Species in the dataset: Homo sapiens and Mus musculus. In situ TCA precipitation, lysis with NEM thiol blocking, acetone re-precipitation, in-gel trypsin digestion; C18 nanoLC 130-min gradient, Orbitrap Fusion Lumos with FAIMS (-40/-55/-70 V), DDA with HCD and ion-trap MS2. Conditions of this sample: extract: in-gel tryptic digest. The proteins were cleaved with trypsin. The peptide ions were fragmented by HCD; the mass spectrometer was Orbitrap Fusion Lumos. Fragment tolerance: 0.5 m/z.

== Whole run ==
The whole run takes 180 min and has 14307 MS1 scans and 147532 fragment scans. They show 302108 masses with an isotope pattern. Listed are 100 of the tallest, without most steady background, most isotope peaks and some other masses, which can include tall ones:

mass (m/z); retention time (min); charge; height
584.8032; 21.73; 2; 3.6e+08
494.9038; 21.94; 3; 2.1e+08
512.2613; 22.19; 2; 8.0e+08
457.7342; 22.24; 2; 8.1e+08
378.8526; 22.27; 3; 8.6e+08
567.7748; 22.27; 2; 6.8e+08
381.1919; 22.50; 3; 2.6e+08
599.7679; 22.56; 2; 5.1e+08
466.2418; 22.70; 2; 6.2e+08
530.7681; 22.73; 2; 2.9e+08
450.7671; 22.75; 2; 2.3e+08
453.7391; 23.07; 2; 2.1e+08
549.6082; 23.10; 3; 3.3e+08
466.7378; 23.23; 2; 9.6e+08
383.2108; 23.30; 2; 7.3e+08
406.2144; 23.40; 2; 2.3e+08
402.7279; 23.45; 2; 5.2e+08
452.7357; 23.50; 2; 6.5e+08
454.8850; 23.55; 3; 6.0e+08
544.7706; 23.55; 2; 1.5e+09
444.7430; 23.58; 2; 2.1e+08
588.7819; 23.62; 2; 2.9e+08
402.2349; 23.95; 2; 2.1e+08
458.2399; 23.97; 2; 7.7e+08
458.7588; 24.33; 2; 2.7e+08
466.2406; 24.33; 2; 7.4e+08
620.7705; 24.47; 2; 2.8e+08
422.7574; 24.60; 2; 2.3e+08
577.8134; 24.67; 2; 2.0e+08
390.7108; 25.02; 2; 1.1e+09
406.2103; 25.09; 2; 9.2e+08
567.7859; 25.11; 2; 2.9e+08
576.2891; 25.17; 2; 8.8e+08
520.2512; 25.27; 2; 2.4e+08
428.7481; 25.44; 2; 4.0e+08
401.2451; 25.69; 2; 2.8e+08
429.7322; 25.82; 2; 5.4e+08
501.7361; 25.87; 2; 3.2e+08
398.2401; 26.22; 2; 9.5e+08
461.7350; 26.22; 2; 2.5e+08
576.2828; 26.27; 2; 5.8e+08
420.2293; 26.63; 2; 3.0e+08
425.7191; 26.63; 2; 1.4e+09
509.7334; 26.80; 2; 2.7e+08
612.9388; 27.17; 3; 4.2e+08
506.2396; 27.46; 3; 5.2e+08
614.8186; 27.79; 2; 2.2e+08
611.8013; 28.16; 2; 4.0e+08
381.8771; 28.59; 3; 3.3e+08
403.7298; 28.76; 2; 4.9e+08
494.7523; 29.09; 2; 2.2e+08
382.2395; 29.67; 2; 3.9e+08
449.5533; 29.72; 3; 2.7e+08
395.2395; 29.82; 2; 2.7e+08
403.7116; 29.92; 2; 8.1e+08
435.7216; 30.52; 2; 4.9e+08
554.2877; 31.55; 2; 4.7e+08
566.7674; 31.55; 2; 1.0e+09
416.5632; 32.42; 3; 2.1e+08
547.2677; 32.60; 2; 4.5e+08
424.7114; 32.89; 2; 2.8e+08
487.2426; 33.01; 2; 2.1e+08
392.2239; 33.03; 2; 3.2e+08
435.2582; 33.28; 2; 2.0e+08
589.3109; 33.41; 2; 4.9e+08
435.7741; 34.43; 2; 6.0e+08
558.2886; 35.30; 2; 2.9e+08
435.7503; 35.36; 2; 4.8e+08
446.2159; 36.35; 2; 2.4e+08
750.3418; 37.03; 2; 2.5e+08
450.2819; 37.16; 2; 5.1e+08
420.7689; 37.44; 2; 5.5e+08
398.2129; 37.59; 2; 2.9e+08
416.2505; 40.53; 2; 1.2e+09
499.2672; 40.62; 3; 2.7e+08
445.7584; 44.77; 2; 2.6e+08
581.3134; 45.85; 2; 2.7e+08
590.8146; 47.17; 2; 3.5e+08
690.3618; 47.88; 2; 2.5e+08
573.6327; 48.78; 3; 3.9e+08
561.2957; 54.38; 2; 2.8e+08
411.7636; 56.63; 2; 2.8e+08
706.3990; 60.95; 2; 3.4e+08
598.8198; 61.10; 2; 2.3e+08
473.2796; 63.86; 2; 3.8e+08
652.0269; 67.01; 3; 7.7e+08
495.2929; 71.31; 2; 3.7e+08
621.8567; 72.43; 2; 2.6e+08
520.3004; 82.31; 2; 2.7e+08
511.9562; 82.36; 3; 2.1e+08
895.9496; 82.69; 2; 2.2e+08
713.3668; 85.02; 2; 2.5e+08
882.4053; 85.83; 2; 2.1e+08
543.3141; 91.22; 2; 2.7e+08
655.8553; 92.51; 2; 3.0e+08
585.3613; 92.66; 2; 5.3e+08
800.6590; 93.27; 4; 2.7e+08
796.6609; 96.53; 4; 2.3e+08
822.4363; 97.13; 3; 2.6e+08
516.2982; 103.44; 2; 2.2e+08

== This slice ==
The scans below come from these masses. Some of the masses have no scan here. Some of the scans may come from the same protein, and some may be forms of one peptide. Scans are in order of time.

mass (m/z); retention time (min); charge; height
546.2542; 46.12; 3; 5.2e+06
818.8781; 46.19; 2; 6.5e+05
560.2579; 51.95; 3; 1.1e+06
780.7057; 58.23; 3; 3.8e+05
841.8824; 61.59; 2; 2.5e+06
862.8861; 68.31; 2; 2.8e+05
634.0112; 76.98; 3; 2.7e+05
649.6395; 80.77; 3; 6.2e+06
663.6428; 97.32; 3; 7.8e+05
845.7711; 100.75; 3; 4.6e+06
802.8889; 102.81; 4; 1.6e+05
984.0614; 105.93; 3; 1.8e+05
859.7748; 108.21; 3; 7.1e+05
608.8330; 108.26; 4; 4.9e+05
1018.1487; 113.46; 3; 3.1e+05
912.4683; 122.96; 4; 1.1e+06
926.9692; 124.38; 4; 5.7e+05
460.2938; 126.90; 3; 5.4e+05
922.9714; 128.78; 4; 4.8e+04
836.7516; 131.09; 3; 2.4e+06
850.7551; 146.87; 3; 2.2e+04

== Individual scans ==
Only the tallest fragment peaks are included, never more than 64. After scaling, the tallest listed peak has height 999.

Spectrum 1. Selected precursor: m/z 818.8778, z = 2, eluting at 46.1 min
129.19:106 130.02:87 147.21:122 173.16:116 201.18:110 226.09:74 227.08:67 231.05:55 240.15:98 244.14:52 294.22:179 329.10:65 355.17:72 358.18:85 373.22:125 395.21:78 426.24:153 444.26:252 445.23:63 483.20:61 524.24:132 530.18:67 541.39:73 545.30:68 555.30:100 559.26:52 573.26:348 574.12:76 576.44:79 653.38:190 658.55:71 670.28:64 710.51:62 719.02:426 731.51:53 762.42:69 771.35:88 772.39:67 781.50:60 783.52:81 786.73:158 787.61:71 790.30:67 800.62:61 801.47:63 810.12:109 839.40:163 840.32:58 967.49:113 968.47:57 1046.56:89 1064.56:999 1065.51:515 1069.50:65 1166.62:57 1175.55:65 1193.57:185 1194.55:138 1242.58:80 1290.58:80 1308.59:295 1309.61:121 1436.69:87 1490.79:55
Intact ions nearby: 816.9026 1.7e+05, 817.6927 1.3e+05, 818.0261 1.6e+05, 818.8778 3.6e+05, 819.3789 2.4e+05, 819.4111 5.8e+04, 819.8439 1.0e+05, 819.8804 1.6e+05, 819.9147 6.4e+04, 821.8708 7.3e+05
Likeliest peptide: AEKDEPGAWEETFK
Reliability: 99%
From: Neutral alpha-glucosidase AB (GANAB, Q14697, Homo sapiens)
Matched peaks:
y9: 1064.56
y9 isotope: 1065.51
y12(2+): 719.02
b5: 573.26
y11: 1308.59
b4: 444.26
y5: 653.38
y10: 1193.57
y2: 294.22
y6: 839.40
b4-H2O: 426.24
y10 isotope: 1194.55
y4: 524.24
y1: 147.21
y11 isotope: 1309.61
a2: 173.16
y8: 967.49
b2: 201.18
prec-H2O(2+): 810.12
y1-H2O: 129.19
b5-H2O: 555.30
y9-H2O: 1046.56
y12: 1436.69
y13(2+): 783.52
y11-H2O: 1290.58
b11: 1242.58
y3: 395.21
b5 isotope: 574.12
a5: 545.30
y10-H2O: 1175.55
b3: 329.10
b6: 670.28
b4 isotope: 445.23
b8-NH3: 781.50
y6 isotope: 840.32
y8 isotope: 968.47
b13: 1490.79

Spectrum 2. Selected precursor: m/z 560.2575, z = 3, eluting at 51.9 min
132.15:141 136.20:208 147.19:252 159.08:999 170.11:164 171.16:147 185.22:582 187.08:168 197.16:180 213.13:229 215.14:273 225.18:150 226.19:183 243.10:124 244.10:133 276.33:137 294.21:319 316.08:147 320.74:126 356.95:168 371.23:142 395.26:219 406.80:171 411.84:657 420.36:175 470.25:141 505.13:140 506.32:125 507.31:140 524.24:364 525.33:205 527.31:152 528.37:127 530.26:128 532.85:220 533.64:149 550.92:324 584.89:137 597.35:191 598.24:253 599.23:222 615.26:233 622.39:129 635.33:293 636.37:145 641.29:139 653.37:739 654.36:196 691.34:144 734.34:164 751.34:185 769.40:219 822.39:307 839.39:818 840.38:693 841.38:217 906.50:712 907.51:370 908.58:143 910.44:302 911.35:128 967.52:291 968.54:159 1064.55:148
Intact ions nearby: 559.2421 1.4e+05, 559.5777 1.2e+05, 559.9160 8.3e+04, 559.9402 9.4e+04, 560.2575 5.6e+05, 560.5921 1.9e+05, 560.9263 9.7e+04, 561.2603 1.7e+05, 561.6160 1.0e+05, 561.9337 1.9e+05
Against scan 1, the neutral mass is about 42.01 Da heavier. The peaks in common include scan 1's y1, y2, y3, y4, y5, y6, y8 and y9. Shifted by that mass: that scan's b2 to 243.10, b3 to 371.23, b5 to 615.26.
Likeliest peptide: [Acetyl]-AEKDEPGAWEETFK
Reliability: 80%
Alternatives: something unlisted (20%)
From: Neutral alpha-glucosidase AB (GANAB, Q14697, Homo sapiens), if the peptide is right
Matched peaks:
imm W: 159.08
y6: 839.39
y5: 653.37
b8-H2O(2+): 411.84
y4: 524.24
y2: 294.21
y6-NH3 or b8-H2O: 822.39
y7: 910.44
y5-H2O: 635.33
y8: 967.52
a2: 215.14
b5-NH3: 598.24
y1: 147.19
b5: 615.26
y9(2+): 532.85
y3: 395.26
b7: 769.40
y5 isotope: 654.36
y10(2+) or b5-H2O: 597.35
b7-H2O: 751.34
y6(2+): 420.36
b6(2+): 356.95
y8 isotope: 968.54
y9: 1064.55
y5-H2O isotope: 636.37
b3: 371.23
y4-NH3: 507.31
y7 isotope: 911.35
b2: 243.10

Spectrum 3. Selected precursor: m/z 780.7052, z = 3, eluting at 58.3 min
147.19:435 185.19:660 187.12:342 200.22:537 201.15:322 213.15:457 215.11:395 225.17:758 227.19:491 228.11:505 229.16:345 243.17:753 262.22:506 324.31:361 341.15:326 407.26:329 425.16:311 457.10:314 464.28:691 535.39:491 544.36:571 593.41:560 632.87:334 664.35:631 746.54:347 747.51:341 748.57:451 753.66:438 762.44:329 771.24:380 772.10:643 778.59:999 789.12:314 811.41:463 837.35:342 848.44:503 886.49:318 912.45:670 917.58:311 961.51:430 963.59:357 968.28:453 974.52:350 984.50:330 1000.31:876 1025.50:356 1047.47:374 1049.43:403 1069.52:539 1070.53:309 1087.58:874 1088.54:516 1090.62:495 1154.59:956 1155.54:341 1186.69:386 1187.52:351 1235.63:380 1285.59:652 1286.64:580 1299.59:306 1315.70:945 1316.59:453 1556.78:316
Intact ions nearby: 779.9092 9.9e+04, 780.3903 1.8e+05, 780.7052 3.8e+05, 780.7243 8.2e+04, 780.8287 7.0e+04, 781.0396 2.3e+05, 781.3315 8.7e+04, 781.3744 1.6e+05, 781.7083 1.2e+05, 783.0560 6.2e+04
Likeliest peptide: [Acetyl]-LSVSGRDENSVELTM[Oxidation]AEGPYK
Reliability: 55%
Alternatives: something unlisted (45%)
From: Neutral alpha-glucosidase AB (GANAB, Q14697, Homo sapiens), if the peptide is right
Matched peaks:
y10: 1154.59
b12: 1315.70
y18(2+): 1000.31
b10: 1087.58
b2-H2O: 225.17
b2: 243.17
y4: 464.28
y8: 912.45
y6: 664.35
b10(2+): 544.36
y5: 593.41
b10 isotope: 1088.54
y7: 811.41
b12 isotope: 1316.59
y1: 147.19
y19(2+): 1049.43
b11: 1186.69
y9: 1025.50
b11 isotope: 1187.52
y10 isotope: 1155.54
y3: 407.26
b8: 886.49

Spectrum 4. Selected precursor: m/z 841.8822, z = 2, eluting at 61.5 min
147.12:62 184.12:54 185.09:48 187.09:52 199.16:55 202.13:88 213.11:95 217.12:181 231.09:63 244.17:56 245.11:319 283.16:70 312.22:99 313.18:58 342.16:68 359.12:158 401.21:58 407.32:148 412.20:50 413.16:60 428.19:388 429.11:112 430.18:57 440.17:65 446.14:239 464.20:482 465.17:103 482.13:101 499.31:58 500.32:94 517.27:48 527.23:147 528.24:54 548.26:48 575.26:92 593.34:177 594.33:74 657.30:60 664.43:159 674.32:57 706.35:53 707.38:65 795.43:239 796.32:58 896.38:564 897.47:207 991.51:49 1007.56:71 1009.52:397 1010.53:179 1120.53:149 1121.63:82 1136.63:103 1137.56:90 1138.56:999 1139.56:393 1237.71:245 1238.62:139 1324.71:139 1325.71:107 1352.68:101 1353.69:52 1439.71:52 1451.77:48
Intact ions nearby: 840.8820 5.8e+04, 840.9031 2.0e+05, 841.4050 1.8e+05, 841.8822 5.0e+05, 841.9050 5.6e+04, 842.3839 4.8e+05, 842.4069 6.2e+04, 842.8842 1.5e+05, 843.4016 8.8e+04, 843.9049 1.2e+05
Likeliest peptide: DENSVELTMAEGPYK
Reliability: 99%
From: Neutral alpha-glucosidase AB (GANAB, Q14697, Homo sapiens)
Matched peaks:
y10: 1138.56
y8: 896.38
y4: 464.20
y9: 1009.52
y10 isotope: 1139.56
b4-H2O: 428.19
b2: 245.11
y11: 1237.71
b4: 446.14
y7: 795.43
y8 isotope: 897.47
a2: 217.12
y9 isotope: 1010.53
y5: 593.34
y6: 664.43
b3: 359.12
y10-H2O: 1120.53
y3: 407.32
b5-H2O: 527.23
y11 isotope: 1238.62
y12: 1324.71
y12 isotope: 1325.71
y4 isotope: 465.17
y5-H2O: 575.26
y10-H2O isotope: 1121.63
y5 isotope: 594.33
b3-NH3: 342.16
y1: 147.12
b6-NH3: 657.30
y7 isotope: 796.32
b6: 674.32
a5: 517.27

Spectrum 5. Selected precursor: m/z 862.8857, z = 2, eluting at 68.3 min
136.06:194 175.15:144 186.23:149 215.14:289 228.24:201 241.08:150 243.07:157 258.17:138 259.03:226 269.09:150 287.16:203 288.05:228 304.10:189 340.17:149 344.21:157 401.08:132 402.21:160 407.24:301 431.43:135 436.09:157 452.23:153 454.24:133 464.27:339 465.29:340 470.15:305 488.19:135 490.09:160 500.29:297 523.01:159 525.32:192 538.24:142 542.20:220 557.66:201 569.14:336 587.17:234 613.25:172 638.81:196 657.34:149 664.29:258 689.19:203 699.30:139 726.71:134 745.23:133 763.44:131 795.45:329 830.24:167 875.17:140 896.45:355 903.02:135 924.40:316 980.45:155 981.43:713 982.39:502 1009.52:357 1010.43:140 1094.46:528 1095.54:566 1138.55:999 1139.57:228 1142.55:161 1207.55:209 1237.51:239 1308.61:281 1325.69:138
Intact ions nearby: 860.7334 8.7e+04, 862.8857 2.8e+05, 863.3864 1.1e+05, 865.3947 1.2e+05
Relative to scan 4, this peptide measures about 42.01 Da heavier. Recurring here: scan 4's y3, y4, y6, y7, y8, y9, y10 and y11. Shifted by that mass: scan 4's b2 to 287.16, b3 to 401.08, b4 to 488.19.
Likeliest peptide: [Acetyl]-DENSVELTMAEGPYK
Reliability: 70%
Alternatives: something unlisted (30%)
From: Neutral alpha-glucosidase AB (GANAB, Q14697, Homo sapiens), if the peptide is right
Matched peaks:
y10: 1138.55
y9: 1009.52
y8: 896.45
y4: 464.27
b5-H2O: 569.14
y7: 795.45
b4-H2O: 470.15
y3: 407.24
y6: 664.29
y11: 1237.51
b5: 587.17
y10 isotope: 1139.57
a2: 259.03
b2: 287.16
imm Y: 136.06
b2-H2O: 269.09
y9 isotope: 1010.43
b6-NH3: 699.30
b4: 488.19
b3: 401.08

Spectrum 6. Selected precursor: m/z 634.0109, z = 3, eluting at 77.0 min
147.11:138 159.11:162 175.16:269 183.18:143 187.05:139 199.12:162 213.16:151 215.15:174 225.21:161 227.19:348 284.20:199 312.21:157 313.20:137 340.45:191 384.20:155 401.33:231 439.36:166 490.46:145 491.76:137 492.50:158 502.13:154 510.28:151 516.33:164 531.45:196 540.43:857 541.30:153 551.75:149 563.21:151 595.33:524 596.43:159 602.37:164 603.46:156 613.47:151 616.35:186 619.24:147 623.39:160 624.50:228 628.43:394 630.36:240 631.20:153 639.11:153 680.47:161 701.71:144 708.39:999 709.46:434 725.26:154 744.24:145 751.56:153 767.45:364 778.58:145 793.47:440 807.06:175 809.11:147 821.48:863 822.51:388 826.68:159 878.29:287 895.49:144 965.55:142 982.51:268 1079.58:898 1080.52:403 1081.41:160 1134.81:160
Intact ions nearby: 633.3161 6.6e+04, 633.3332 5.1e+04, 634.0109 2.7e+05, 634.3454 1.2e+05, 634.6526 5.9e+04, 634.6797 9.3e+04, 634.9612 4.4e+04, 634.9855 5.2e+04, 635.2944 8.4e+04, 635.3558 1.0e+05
Likeliest peptide: [Delta:H(2)C(2)]-REPWLLPSQHNDIIR
Reliability: 85%
Alternatives: something unlisted (15%)
From: Neutral alpha-glucosidase AB (GANAB, Q14697, Homo sapiens)
Matched peaks:
b5: 708.39
y9: 1079.58
b6: 821.48
y9(2+): 540.43
b4: 595.33
a6: 793.47
b5 isotope: 709.46
y9 isotope: 1080.52
b6 isotope: 822.51
y6: 767.45
y1: 175.16
y8: 982.51
y5: 630.36
y3: 401.33
a2: 284.20
y9-H2O(2+): 531.45
b13(2+): 807.06
y7-H2O(2+): 439.36
y4: 516.33
imm W: 159.11
b4 isotope: 596.43
b2: 312.21
y6(2+) or y3-NH3: 384.20
y7: 895.49
b1: 183.18
y8(2+): 491.76

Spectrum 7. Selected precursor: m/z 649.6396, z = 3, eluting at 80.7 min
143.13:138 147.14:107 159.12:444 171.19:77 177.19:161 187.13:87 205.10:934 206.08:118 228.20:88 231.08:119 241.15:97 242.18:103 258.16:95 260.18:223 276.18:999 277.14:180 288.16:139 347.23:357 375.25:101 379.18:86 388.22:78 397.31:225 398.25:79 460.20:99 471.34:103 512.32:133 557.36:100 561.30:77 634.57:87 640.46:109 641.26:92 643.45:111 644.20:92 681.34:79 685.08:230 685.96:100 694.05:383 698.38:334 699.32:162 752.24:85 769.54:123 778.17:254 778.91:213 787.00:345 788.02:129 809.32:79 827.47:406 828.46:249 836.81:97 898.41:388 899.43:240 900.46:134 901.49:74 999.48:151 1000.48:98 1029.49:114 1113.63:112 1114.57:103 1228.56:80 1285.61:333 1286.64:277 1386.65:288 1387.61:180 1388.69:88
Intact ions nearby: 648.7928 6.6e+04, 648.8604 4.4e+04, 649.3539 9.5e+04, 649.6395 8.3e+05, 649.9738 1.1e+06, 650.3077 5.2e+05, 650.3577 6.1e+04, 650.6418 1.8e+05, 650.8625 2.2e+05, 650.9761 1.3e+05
Likeliest peptide: FGAVWTGDNTAEWDHLK
Reliability: 99%
From: Neutral alpha-glucosidase AB (GANAB, Q14697, Homo sapiens)
Matched peaks:
b3: 276.18
b2: 205.10
imm W: 159.12
y6: 827.47
y7: 898.41
y12(2+): 694.05
a4: 347.23
y13(2+): 787.00
y5: 698.38
y11: 1285.61
y12: 1386.65
y11 isotope: 1286.64
y6 isotope: 828.46
y7 isotope: 899.43
y3: 397.31
y2: 260.18
y12 isotope: 1387.61
y5 isotope: 699.32
a2: 177.19
y8: 999.48
y4: 512.32
y9: 1113.63
y11(2+): 643.45
y1: 147.14
y2-H2O: 242.18
b4: 375.25
y9(2+): 557.36
y8 isotope: 1000.48
y14(2+): 836.81
b3-H2O: 258.16
b2-H2O: 187.13
y3-H2O: 379.18
y10: 1228.56
y5-NH3: 681.34
y6-H2O: 809.32
y3 isotope: 398.25
b5: 561.30

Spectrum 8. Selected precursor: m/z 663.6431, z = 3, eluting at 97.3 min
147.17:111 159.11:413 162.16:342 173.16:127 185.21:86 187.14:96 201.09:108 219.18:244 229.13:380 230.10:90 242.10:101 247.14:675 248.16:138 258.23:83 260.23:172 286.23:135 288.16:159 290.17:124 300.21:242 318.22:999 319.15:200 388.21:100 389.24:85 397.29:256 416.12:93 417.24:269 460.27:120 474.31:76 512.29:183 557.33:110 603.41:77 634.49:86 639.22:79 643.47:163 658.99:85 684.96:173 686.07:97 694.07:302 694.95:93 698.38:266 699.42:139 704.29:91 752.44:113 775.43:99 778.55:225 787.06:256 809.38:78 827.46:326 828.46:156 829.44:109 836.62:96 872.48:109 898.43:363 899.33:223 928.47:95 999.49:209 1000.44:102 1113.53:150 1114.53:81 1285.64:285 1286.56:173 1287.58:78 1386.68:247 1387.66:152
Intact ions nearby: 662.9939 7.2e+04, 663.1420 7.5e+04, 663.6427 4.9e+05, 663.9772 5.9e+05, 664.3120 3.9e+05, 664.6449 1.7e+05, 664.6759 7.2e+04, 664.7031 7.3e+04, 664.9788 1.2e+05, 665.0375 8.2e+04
Relative to scan 7, this peptide measures about 42.01 Da heavier. Shared peaks include that scan's y9, y9(2+), y11, y11(2+), y12, y12(2+), y13(2+) and y14(2+). Moved by the same mass: that scan's b2 to 247.14, b3 to 318.22, b4 to 417.24, b5 to 603.41.
Likeliest peptide: [Acetyl]-FGAVWTGDNTAEWDHLK
Reliability: 85%
Alternatives: something unlisted (15%)
From: Neutral alpha-glucosidase AB (GANAB, Q14697, Homo sapiens)
Matched peaks:
b3: 318.22
b2: 247.14
imm W: 159.11
b2-H2O: 229.13
y7: 898.43
a1: 162.16
y6: 827.46
y12(2+): 694.07
y11: 1285.64
b4: 417.24
y5: 698.38
y13(2+): 787.06
y3: 397.29
y12: 1386.68
a2: 219.18
b3-H2O: 300.21
y7 isotope: 899.33
y8: 999.49
y4: 512.29
y11 isotope: 1286.56
y12-H2O(2+): 684.96
y2: 260.23
y11(2+): 643.47
y6 isotope: 828.46
y12 isotope: 1387.66
y9: 1113.53
y5 isotope: 699.42
a3: 290.17
y1: 147.17
y9(2+): 557.33
y8 isotope: 1000.44
y14(2+): 836.62
b6: 704.29
y11-H2O(2+): 634.49
y9 isotope: 1114.53
y6-H2O: 809.38
b5: 603.41

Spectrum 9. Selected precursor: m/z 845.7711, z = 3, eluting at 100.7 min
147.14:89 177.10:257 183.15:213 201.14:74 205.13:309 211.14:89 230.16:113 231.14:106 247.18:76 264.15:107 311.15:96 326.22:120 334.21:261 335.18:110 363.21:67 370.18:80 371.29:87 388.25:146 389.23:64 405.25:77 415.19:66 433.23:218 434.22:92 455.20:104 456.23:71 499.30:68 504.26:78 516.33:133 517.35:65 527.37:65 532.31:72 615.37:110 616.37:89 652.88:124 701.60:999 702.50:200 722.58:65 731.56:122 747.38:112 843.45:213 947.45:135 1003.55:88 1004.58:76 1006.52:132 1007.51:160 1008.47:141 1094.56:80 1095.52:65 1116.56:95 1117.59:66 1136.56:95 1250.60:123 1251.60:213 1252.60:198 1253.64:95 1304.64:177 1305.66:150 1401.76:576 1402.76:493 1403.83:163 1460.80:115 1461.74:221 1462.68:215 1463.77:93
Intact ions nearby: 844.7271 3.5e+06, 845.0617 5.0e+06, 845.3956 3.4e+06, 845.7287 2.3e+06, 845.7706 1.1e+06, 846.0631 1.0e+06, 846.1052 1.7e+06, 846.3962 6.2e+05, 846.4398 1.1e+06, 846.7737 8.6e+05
Likeliest peptide: QYASLTGTQALPPLFSLGYHQSR
Reliability: 90%
From: Neutral alpha-glucosidase AB (GANAB, Q14697, Homo sapiens)
Matched peaks:
y12(2+): 701.60
y12: 1401.76
y12 isotope: 1402.76
b4-NH3: 433.23
y7-NH3: 843.45
y11: 1304.64
y11 isotope: 1305.66
y8: 947.45
y11(2+): 652.88
y6: 747.38
a2 or y4(2+): 264.15
b11-H2O: 1116.56
b10-H2O: 1003.55
y9: 1094.56
b3: 363.21
b11-H2O isotope: 1117.59
y4: 527.37
y9 isotope: 1095.52

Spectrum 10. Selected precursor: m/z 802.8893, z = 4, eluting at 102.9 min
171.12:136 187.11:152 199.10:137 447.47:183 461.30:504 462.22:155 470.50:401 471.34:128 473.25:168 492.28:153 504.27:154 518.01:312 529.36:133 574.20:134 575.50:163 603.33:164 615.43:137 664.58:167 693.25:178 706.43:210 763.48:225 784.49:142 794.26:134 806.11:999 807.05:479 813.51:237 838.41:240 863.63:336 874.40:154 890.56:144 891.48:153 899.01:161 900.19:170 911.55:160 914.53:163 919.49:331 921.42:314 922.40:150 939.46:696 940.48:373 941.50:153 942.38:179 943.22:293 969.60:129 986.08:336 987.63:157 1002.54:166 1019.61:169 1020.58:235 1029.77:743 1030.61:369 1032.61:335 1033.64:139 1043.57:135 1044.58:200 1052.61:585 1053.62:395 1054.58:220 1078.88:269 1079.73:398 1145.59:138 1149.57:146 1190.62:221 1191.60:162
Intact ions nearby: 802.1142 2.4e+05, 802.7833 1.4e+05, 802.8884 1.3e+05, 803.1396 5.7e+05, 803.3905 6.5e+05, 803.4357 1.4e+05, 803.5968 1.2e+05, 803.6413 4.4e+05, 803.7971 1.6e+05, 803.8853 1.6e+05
Likeliest peptide: [Acetyl]-RFSFSGNTLVSSSADPEGHFETPIWIER
Reliability: 35%
Alternatives: something unlisted (65%)
From: Neutral alpha-glucosidase AB (GANAB, Q14697, Homo sapiens), if the peptide is right
Matched peaks:
y13(2+): 806.11
y18(2+): 1029.77
b8: 939.46
b9: 1052.61
b8(2+): 470.50
b9 isotope: 1053.62
b8 isotope: 940.48
y14(2+): 863.63
y17(2+): 986.08
b8-H2O: 921.42
b7: 838.41
y6: 813.51
y9: 1190.62
y16(2+): 942.38
y10(2+): 664.58
y4: 603.33
y7: 914.53
y9 isotope: 1191.60
y15(2+): 899.01
b1: 199.10
a1: 171.12
y8: 1043.57

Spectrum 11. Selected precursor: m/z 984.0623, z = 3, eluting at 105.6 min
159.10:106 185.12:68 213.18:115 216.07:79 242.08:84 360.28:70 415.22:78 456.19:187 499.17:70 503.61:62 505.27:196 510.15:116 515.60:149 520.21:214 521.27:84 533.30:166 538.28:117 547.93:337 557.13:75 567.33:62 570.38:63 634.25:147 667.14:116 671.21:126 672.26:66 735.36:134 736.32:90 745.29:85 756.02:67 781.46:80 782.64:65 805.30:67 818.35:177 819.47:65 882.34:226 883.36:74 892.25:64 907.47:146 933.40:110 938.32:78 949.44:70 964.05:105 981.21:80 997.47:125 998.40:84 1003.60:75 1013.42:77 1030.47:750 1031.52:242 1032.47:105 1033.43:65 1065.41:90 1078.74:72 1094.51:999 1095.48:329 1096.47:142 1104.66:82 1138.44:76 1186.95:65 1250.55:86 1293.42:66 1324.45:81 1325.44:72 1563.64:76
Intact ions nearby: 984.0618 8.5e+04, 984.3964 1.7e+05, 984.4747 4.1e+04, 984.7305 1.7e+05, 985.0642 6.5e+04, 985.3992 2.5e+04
Likeliest peptide: DGSDYEGWC[Nethylmaleimide]WPGSAGYPDFTNPTM[Oxidation]R
Reliability: 90%
From: Neutral alpha-glucosidase AB (GANAB, Q14697, Homo sapiens)
Matched peaks:
y9: 1094.51
y9(2+): 547.93
y9 isotope: 1095.48
y7 or a8: 882.34
y4: 520.21
y5: 634.25
y6: 735.36
y8: 997.47
b5: 538.28
b6: 667.14
a5: 510.15
imm W: 159.10
y4 isotope: 521.27
y8 isotope: 998.40
b3-H2O: 242.08
b10: 1324.45
b9: 1138.44
b10 isotope: 1325.44
y8(2+): 499.17
b8-H2O: 892.25

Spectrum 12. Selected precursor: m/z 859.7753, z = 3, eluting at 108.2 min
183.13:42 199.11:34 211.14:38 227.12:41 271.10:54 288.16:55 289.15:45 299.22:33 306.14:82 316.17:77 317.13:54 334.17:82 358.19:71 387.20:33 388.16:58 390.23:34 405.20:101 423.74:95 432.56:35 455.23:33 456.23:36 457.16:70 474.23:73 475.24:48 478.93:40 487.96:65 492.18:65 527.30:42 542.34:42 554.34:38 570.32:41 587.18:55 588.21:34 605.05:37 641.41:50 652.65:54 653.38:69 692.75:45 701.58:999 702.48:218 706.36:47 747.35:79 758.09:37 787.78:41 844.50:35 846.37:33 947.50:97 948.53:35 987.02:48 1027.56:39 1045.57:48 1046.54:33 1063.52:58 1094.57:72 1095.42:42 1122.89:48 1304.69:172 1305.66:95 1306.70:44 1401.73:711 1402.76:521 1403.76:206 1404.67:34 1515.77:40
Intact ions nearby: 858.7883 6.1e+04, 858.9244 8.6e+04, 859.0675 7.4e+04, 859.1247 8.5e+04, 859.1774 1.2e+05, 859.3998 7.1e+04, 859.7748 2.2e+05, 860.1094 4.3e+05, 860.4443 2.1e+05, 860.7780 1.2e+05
Compared with scan 9, this peptide measures about 42.01 Da heavier. The peaks in common include scan 9's y4, y6, y8, y11, y12 and y12(2+). Moved by the same mass: scan 9's b3 to 405.20.
Likeliest peptide: [Acetyl]-QYASLTGTQALPPLFSLGYHQSR
Reliability: 60%
Alternatives: something unlisted (40%)
From: Neutral alpha-glucosidase AB (GANAB, Q14697, Homo sapiens), if the peptide is right
Matched peaks:
y12(2+): 701.58
y12: 1401.73
y12 isotope: 1402.76
y11: 1304.69
b3: 405.20
y8: 947.50
y11 isotope: 1305.66
b8-H2O(2+): 423.74
b2: 334.17
a2: 306.14
y6: 747.35
b2-H2O: 316.17
b4: 492.18
b10: 1063.52
b3-NH3: 388.16
b10-H2O: 1045.57
y18(2+): 987.02
b6: 706.36
y4: 527.30
y13(2+): 758.09
y8 isotope: 948.53
y3: 390.23
b3-H2O: 387.20
b8-H2O: 846.37

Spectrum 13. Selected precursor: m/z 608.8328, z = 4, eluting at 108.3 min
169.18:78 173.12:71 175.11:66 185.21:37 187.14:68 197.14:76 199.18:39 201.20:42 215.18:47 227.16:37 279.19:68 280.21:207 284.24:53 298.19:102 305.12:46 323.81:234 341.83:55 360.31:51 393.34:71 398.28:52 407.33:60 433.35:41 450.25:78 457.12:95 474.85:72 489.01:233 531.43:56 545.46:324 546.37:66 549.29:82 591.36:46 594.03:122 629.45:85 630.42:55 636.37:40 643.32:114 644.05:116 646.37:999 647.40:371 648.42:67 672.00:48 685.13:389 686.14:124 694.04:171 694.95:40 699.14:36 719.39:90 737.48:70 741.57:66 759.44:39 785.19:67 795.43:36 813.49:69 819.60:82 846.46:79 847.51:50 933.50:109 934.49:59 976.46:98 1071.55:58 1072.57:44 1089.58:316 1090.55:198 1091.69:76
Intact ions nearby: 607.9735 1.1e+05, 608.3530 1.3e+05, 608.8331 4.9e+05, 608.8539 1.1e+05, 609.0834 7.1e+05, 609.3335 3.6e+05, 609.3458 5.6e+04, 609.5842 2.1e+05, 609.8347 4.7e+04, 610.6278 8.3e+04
Likeliest peptide: [Acetyl]-HHGPQTLYLPVTLSSIPVFQR
Reliability: 60%
Alternatives: something unlisted (40%)
From: Neutral alpha-glucosidase AB (GANAB, Q14697, Homo sapiens), if the peptide is right
Matched peaks:
y5: 646.37
b12-H2O(2+): 685.13
y5 isotope: 647.40
b9(2+): 545.46
b9: 1089.58
y5(2+): 323.81
b8(2+): 489.01
b9 isotope: 1090.55
b12(2+): 694.04
b10(2+): 594.03
b11(2+): 643.32
y8: 933.50
b8: 976.46
y4: 549.29
y7: 846.46
y3: 450.25
b7: 813.49
y1: 175.11
b7(2+): 407.33
y8 isotope: 934.49
b9-H2O: 1071.55
y7 isotope: 847.51
y6: 759.44
b7-H2O: 795.43

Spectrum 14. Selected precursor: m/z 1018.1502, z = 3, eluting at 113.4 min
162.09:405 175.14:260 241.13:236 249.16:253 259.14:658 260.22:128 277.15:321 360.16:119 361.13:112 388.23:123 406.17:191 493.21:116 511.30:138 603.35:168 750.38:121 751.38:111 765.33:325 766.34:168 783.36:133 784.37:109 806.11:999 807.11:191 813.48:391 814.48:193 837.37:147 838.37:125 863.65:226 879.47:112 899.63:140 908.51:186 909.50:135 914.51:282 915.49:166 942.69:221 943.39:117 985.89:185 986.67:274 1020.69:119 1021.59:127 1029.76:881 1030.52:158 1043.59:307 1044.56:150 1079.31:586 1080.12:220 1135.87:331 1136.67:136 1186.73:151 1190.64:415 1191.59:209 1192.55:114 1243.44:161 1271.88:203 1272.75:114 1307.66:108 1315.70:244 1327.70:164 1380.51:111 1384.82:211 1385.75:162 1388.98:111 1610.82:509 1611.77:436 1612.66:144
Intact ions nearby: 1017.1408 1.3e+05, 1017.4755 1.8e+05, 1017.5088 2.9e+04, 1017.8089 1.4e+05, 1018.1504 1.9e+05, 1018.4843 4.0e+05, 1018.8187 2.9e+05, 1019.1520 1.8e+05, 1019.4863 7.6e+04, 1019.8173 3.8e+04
Likeliest peptide: [Acetyl]-FSFSGNTLVSSSADPEGHFETPIWIER
Reliability: 85%
Alternatives: something unlisted (15%)
From: Neutral alpha-glucosidase AB (GANAB, Q14697, Homo sapiens)
Matched peaks:
y13(2+): 806.11
y18(2+): 1029.76
b2-H2O: 259.14
y19(2+): 1079.31
y13: 1610.82
y13 isotope: 1611.77
y9: 1190.64
a1: 162.09
y6: 813.48
y20(2+): 1135.87
b7-H2O: 765.33
b2: 277.15
y8: 1043.59
y7: 914.51
y1: 175.14
a2: 249.16
y14(2+) or b17(2+): 863.65
y16(2+): 942.69
y11: 1384.82
y9 isotope: 1191.59
y23(2+): 1271.88
y6 isotope: 814.48
b3-H2O: 406.17
y17(2+): 985.89
y4: 603.35
y7 isotope: 915.49
y10: 1327.70
y11 isotope: 1385.75
y22(2+): 1243.44
y8 isotope: 1044.56
b4: 511.30
b7: 783.36
y18-H2O(2+): 1020.69
b4-H2O: 493.21
b8-NH3: 879.47
y25(2+): 1388.98

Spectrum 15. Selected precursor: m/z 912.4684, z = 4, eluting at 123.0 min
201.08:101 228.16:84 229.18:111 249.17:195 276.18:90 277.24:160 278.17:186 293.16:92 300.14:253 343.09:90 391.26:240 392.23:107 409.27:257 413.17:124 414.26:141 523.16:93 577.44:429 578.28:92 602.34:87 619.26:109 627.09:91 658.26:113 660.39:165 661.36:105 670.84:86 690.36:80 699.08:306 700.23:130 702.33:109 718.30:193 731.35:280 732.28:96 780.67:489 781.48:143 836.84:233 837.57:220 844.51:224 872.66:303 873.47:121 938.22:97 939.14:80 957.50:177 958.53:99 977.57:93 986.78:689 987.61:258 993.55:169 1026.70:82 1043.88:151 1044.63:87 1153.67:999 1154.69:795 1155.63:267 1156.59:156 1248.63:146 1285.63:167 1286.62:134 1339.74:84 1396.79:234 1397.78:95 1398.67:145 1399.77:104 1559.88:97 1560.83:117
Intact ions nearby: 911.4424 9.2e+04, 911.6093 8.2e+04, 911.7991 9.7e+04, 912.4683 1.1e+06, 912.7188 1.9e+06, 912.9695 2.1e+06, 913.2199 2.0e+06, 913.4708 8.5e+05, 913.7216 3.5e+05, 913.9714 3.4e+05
Likeliest peptide: LYNLDVFQYELYNPMALYGSVPVLLAHNPHR
Reliability: 99%
From: Neutral alpha-glucosidase AB (GANAB, Q14697, Homo sapiens)
Matched peaks:
y10: 1153.67
y18(2+): 986.78
y14(2+): 780.67
y10(2+): 577.44
y13(2+): 699.08
y16(2+): 872.66
y6: 731.35
y3: 409.27
b3: 391.26
y13: 1396.79
y7: 844.51
a2: 249.17
b6: 718.30
y8: 957.50
b8: 993.55
b10: 1285.63
y5: 660.39
b2: 277.24
y19(2+): 1043.88
b11: 1398.67
b10 isotope: 1286.62
y14 isotope: 1560.83
y18(3+): 658.26
b5: 619.26
b11 isotope: 1399.77
y8 isotope: 958.53
y17(2+): 938.22
y14: 1559.88
y6 isotope: 732.28
y13 isotope: 1397.78
y18-H2O(2+) or y25(3+): 977.57
y4: 523.16
y11(2+): 627.09
b5-NH3: 602.34
y12: 1339.74

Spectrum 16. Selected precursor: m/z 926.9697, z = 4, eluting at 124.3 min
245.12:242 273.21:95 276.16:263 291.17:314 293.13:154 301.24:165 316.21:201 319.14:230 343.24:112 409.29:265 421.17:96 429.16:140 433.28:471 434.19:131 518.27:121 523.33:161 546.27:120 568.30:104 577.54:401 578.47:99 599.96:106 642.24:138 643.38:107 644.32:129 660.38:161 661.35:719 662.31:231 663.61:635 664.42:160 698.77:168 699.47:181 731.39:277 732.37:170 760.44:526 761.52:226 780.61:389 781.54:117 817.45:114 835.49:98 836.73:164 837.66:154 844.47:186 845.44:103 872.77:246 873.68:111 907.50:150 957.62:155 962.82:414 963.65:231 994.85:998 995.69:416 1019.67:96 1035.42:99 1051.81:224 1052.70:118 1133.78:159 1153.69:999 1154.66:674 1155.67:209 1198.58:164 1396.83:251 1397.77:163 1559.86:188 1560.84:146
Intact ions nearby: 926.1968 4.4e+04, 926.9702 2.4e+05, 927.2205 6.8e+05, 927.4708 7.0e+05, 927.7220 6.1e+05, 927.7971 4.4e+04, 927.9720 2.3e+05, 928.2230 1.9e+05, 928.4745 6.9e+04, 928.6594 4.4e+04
Compared with scan 15, the neutral mass is about 58.01 Da heavier. The peaks in common include that scan's y7, y8, y10, y10(2+), y13, y14, y14(2+) and y16(2+).
Likeliest peptide: [Acetyl]-LYNLDVFQYELYNPM[Oxidation]ALYGSVPVLLAHNPHR
Reliability: 85%
Alternatives: something unlisted (15%)
From: Neutral alpha-glucosidase AB (GANAB, Q14697, Homo sapiens)
Matched peaks:
y10: 1153.69
y18(2+): 994.85
b5: 661.35
y10 isotope: 1154.66
y18(3+): 663.61
b6: 760.44
b3: 433.28
y10(2+): 577.54
y14(2+): 780.61
a2: 291.17
y6: 731.39
y3: 409.29
y13: 1396.83
y16(2+): 872.77
b5 isotope: 662.31
b2: 319.14
b6 isotope: 761.52
y19(2+): 1051.81
y14: 1559.86
y7: 844.47
y6 isotope: 732.37
b2-H2O: 301.24
b9: 1198.58
y22(3+) or y15(2+): 836.73
y13 isotope: 1397.77
y5: 660.38
y4: 523.33
y8: 957.62
b7: 907.50
y14 isotope: 1560.84
b3 isotope: 434.19
b5-NH3: 644.32
b8(2+) or a4: 518.27
b4: 546.27
y7 isotope: 845.44
b8: 1035.42

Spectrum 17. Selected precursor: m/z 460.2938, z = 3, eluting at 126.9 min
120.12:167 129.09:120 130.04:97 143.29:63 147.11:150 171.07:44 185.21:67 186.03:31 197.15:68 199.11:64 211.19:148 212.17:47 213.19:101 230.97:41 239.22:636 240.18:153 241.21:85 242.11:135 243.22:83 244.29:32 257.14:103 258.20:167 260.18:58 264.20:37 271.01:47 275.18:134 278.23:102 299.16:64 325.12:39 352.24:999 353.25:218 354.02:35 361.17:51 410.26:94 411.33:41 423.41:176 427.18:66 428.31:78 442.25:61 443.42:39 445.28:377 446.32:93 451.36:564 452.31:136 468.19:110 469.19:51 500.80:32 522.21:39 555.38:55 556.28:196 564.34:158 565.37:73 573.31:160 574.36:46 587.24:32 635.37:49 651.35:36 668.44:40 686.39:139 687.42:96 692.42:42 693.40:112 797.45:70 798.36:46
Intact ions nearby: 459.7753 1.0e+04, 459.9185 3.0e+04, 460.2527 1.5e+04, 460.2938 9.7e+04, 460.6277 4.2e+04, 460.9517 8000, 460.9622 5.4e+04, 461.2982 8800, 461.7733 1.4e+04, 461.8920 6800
Likeliest peptide: [Delta:H(2)C(2)]-VLLVLELQGLQK
Reliability: 90%
From: Neutral alpha-glucosidase AB (GANAB, Q14697, Homo sapiens)
Matched peaks:
b3: 352.24
b2: 239.22
b4: 451.36
y4: 445.28
b3 isotope: 353.25
y5-NH3: 556.28
y2-NH3: 258.20
b2(2+): 120.12
y5: 573.31
b5: 564.34
y1: 147.11
a2: 211.19
y6: 686.39
b4 isotope: 452.31
y2: 275.18
y1-H2O: 129.09
b6: 693.40
y2-H2O: 257.14
y4 isotope: 446.32
b5 isotope: 565.37
y7-H2O: 797.45
y5 isotope: 574.36
y7-H2O isotope: 798.36

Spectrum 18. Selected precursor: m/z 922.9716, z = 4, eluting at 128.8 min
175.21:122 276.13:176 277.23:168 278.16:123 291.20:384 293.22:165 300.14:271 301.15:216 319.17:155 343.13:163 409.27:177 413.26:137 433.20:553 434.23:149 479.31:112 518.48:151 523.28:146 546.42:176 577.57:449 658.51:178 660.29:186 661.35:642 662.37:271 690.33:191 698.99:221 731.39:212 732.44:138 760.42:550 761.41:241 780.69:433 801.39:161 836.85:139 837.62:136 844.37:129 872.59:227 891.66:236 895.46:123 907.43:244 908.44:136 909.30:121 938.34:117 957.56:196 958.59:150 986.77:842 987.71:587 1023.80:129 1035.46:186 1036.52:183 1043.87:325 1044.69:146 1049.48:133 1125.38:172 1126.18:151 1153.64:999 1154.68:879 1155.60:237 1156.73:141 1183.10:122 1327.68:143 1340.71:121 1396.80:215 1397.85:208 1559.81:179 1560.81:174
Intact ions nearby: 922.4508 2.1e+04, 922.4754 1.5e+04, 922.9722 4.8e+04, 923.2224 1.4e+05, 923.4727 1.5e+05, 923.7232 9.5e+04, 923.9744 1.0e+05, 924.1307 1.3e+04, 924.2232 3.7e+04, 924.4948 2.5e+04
Compared with scan 16, the neutral mass is about 15.99 Da lighter. Recurring here: that scan's y7, y8, y10, y10(2+), y13, y14, y14(2+) and y16(2+). Moved by the same mass, divided by the ion's charge: scan 16's y18(2+) to 986.77, y19(2+) to 1043.87.
Likeliest peptide: [Acetyl]-LYNLDVFQYELYNPMALYGSVPVLLAHNPHR
Reliability: 85%
Alternatives: something unlisted (15%)
From: Neutral alpha-glucosidase AB (GANAB, Q14697, Homo sapiens)
Matched peaks:
y10: 1153.64
y10 isotope: 1154.68
y18(2+): 986.77
b5: 661.35
b3: 433.20
b6: 760.42
y10(2+): 577.57
y14(2+): 780.69
a2: 291.20
y19(2+): 1043.87
b5 isotope: 662.37
b7: 907.43
b6 isotope: 761.41
y16(2+): 872.59
y13(2+): 698.99
y13: 1396.80
y6: 731.39
y13 isotope: 1397.85
y8: 957.56
b8: 1035.46
y5: 660.29
y14: 1559.81
y3: 409.27
b4: 546.42
y14 isotope: 1560.81
y20(2+): 1125.38
b2: 319.17
y8 isotope: 958.59
b3 isotope: 434.23
y4: 523.28
b10 or y23(2+): 1327.68
y15(2+): 836.85
b7 isotope: 908.44
y7: 844.37
y1: 175.21
y17(2+): 938.34
y8(2+): 479.31

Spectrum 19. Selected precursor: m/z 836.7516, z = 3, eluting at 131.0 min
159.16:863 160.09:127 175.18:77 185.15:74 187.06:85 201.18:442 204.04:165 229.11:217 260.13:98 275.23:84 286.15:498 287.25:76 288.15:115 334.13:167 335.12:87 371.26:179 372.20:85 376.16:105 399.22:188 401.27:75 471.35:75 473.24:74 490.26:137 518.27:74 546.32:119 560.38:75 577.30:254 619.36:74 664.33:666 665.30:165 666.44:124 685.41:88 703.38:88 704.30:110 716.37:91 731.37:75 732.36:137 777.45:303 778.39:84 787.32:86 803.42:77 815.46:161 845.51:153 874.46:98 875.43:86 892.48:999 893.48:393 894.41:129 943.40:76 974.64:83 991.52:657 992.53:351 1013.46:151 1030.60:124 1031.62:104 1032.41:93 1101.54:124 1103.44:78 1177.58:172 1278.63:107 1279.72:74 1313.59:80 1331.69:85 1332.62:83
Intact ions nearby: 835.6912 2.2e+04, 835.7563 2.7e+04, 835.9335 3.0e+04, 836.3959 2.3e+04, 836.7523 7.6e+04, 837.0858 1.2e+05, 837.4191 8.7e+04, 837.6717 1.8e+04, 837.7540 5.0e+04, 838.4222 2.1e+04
Likeliest peptide: DLGIFWLNAAETWVDISSNTAGK
Reliability: 99%
From: Neutral alpha-glucosidase AB (GANAB, Q14697, Homo sapiens)
Matched peaks:
y9: 892.48
imm W: 159.16
y7: 664.33
y10: 991.52
b3: 286.15
a2: 201.18
y9 isotope: 893.48
y10 isotope: 992.53
y8: 777.45
y6: 577.30
b2: 229.11
b4: 399.22
a4: 371.26
y11: 1177.58
y7 isotope: 665.30
y2: 204.04
b7: 845.51
b9-NH3: 1013.46
y5: 490.26
b6: 732.36
b9: 1030.60
b10: 1101.54
b5: 546.32
y13(2+): 704.30
y12: 1278.63
y4: 376.16
y9-H2O: 874.46
b12: 1331.69
y3: 275.23
y8 isotope: 778.39
b12 isotope: 1332.62
y6-NH3: 560.38
y5-NH3: 473.24
a5: 518.27
y12 isotope: 1279.72

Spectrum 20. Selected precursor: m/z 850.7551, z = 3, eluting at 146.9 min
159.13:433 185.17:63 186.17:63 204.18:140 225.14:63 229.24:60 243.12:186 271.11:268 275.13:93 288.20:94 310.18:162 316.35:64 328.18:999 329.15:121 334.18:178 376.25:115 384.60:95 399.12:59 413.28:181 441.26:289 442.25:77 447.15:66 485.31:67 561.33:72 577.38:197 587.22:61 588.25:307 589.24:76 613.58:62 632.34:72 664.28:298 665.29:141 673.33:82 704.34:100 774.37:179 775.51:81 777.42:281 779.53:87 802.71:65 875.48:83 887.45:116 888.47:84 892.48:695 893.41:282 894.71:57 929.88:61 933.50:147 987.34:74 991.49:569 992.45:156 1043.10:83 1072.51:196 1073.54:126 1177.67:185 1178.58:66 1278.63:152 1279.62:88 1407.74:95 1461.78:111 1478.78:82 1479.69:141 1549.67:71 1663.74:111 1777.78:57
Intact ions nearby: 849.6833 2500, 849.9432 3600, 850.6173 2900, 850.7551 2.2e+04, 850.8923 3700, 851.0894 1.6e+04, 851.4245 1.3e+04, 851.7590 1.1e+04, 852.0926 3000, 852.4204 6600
Against scan 19, this peptide measures about 42.01 Da heavier. Shared peaks include that scan's y6, y7, y8, y9, y10, y11, y12 and y13(2+). Moved by the same mass: scan 19's b2 to 271.11, b3 to 328.18, b4 to 441.26, b5 to 588.25, b6 to 774.37.
Likeliest peptide: [Acetyl]-DLGIFWLNAAETWVDISSNTAGK
Reliability: 80%
Alternatives: something unlisted (20%)
From: Neutral alpha-glucosidase AB (GANAB, Q14697, Homo sapiens), if the peptide is right
Matched peaks:
b3: 328.18
y9: 892.48
y10: 991.49
imm W: 159.13
b5: 588.25
y7: 664.28
b4: 441.26
y9 isotope: 893.41
y8: 777.42
b2: 271.11
y6: 577.38
b9: 1072.51
a2: 243.12
y11: 1177.67
a4: 413.28
b6: 774.37
b3-H2O: 310.18
y10 isotope: 992.45
y12: 1278.63
y7 isotope: 665.29
y2: 204.18
b9 isotope: 1073.54
b7 or b15(2+): 887.45
y4: 376.25
y16: 1663.74
y13(2+): 704.34
y13: 1407.74
y3: 275.13
y12 isotope: 1279.62
y9-NH3: 875.48
y14: 1478.78
b4 isotope: 442.25
b17(2+): 987.34
y15: 1549.67
y11 isotope: 1178.58

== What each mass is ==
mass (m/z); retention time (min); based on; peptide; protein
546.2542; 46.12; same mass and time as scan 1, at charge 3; AEKDEPGAWEETFK; GANAB
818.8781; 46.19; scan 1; AEKDEPGAWEETFK; GANAB
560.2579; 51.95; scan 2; [Acetyl]-AEKDEPGAWEETFK (uncertain); GANAB, if the peptide is right
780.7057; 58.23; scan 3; [Acetyl]-LSVSGRDENSVELTM[Oxidation]AEGPYK (uncertain); GANAB, if the peptide is right
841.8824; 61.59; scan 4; DENSVELTMAEGPYK; GANAB
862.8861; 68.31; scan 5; [Acetyl]-DENSVELTMAEGPYK (uncertain); GANAB, if the peptide is right
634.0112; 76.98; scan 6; [Delta:H(2)C(2)]-REPWLLPSQHNDIIR; GANAB
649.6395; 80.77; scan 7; FGAVWTGDNTAEWDHLK; GANAB
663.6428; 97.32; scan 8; [Acetyl]-FGAVWTGDNTAEWDHLK; GANAB
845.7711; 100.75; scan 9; QYASLTGTQALPPLFSLGYHQSR; GANAB
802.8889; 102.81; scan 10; [Acetyl]-RFSFSGNTLVSSSADPEGHFETPIWIER (only a guess); GANAB, if the peptide is right
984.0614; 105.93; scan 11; DGSDYEGWC[Nethylmaleimide]WPGSAGYPDFTNPTM[Oxidation]R; GANAB
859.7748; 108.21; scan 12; [Acetyl]-QYASLTGTQALPPLFSLGYHQSR (uncertain); GANAB, if the peptide is right
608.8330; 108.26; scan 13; [Acetyl]-HHGPQTLYLPVTLSSIPVFQR (uncertain); GANAB, if the peptide is right
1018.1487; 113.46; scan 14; [Acetyl]-FSFSGNTLVSSSADPEGHFETPIWIER; GANAB
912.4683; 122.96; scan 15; LYNLDVFQYELYNPMALYGSVPVLLAHNPHR; GANAB
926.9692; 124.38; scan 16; [Acetyl]-LYNLDVFQYELYNPM[Oxidation]ALYGSVPVLLAHNPHR; GANAB
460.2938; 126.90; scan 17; [Delta:H(2)C(2)]-VLLVLELQGLQK; GANAB
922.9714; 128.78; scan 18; [Acetyl]-LYNLDVFQYELYNPMALYGSVPVLLAHNPHR; GANAB
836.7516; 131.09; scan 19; DLGIFWLNAAETWVDISSNTAGK; GANAB
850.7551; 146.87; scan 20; [Acetyl]-DLGIFWLNAAETWVDISSNTAGK (uncertain); GANAB, if the peptide is right

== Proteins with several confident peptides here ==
- Scans 1, 4, 6, 7, 8, 9, 11, 14, 15, 16, 17, 18 and 19: 10 peptides of Neutral alpha-glucosidase AB (GANAB, Q14697, Homo sapiens). These scans cover residues 85-96, 134-148, 218-231, 279-332, 378-400, 494-518, 611-627, 684-698 and 865-891 of its 944 residues. Scans 2, 3, 5, 10, 12, 13 and 20 may belong here too.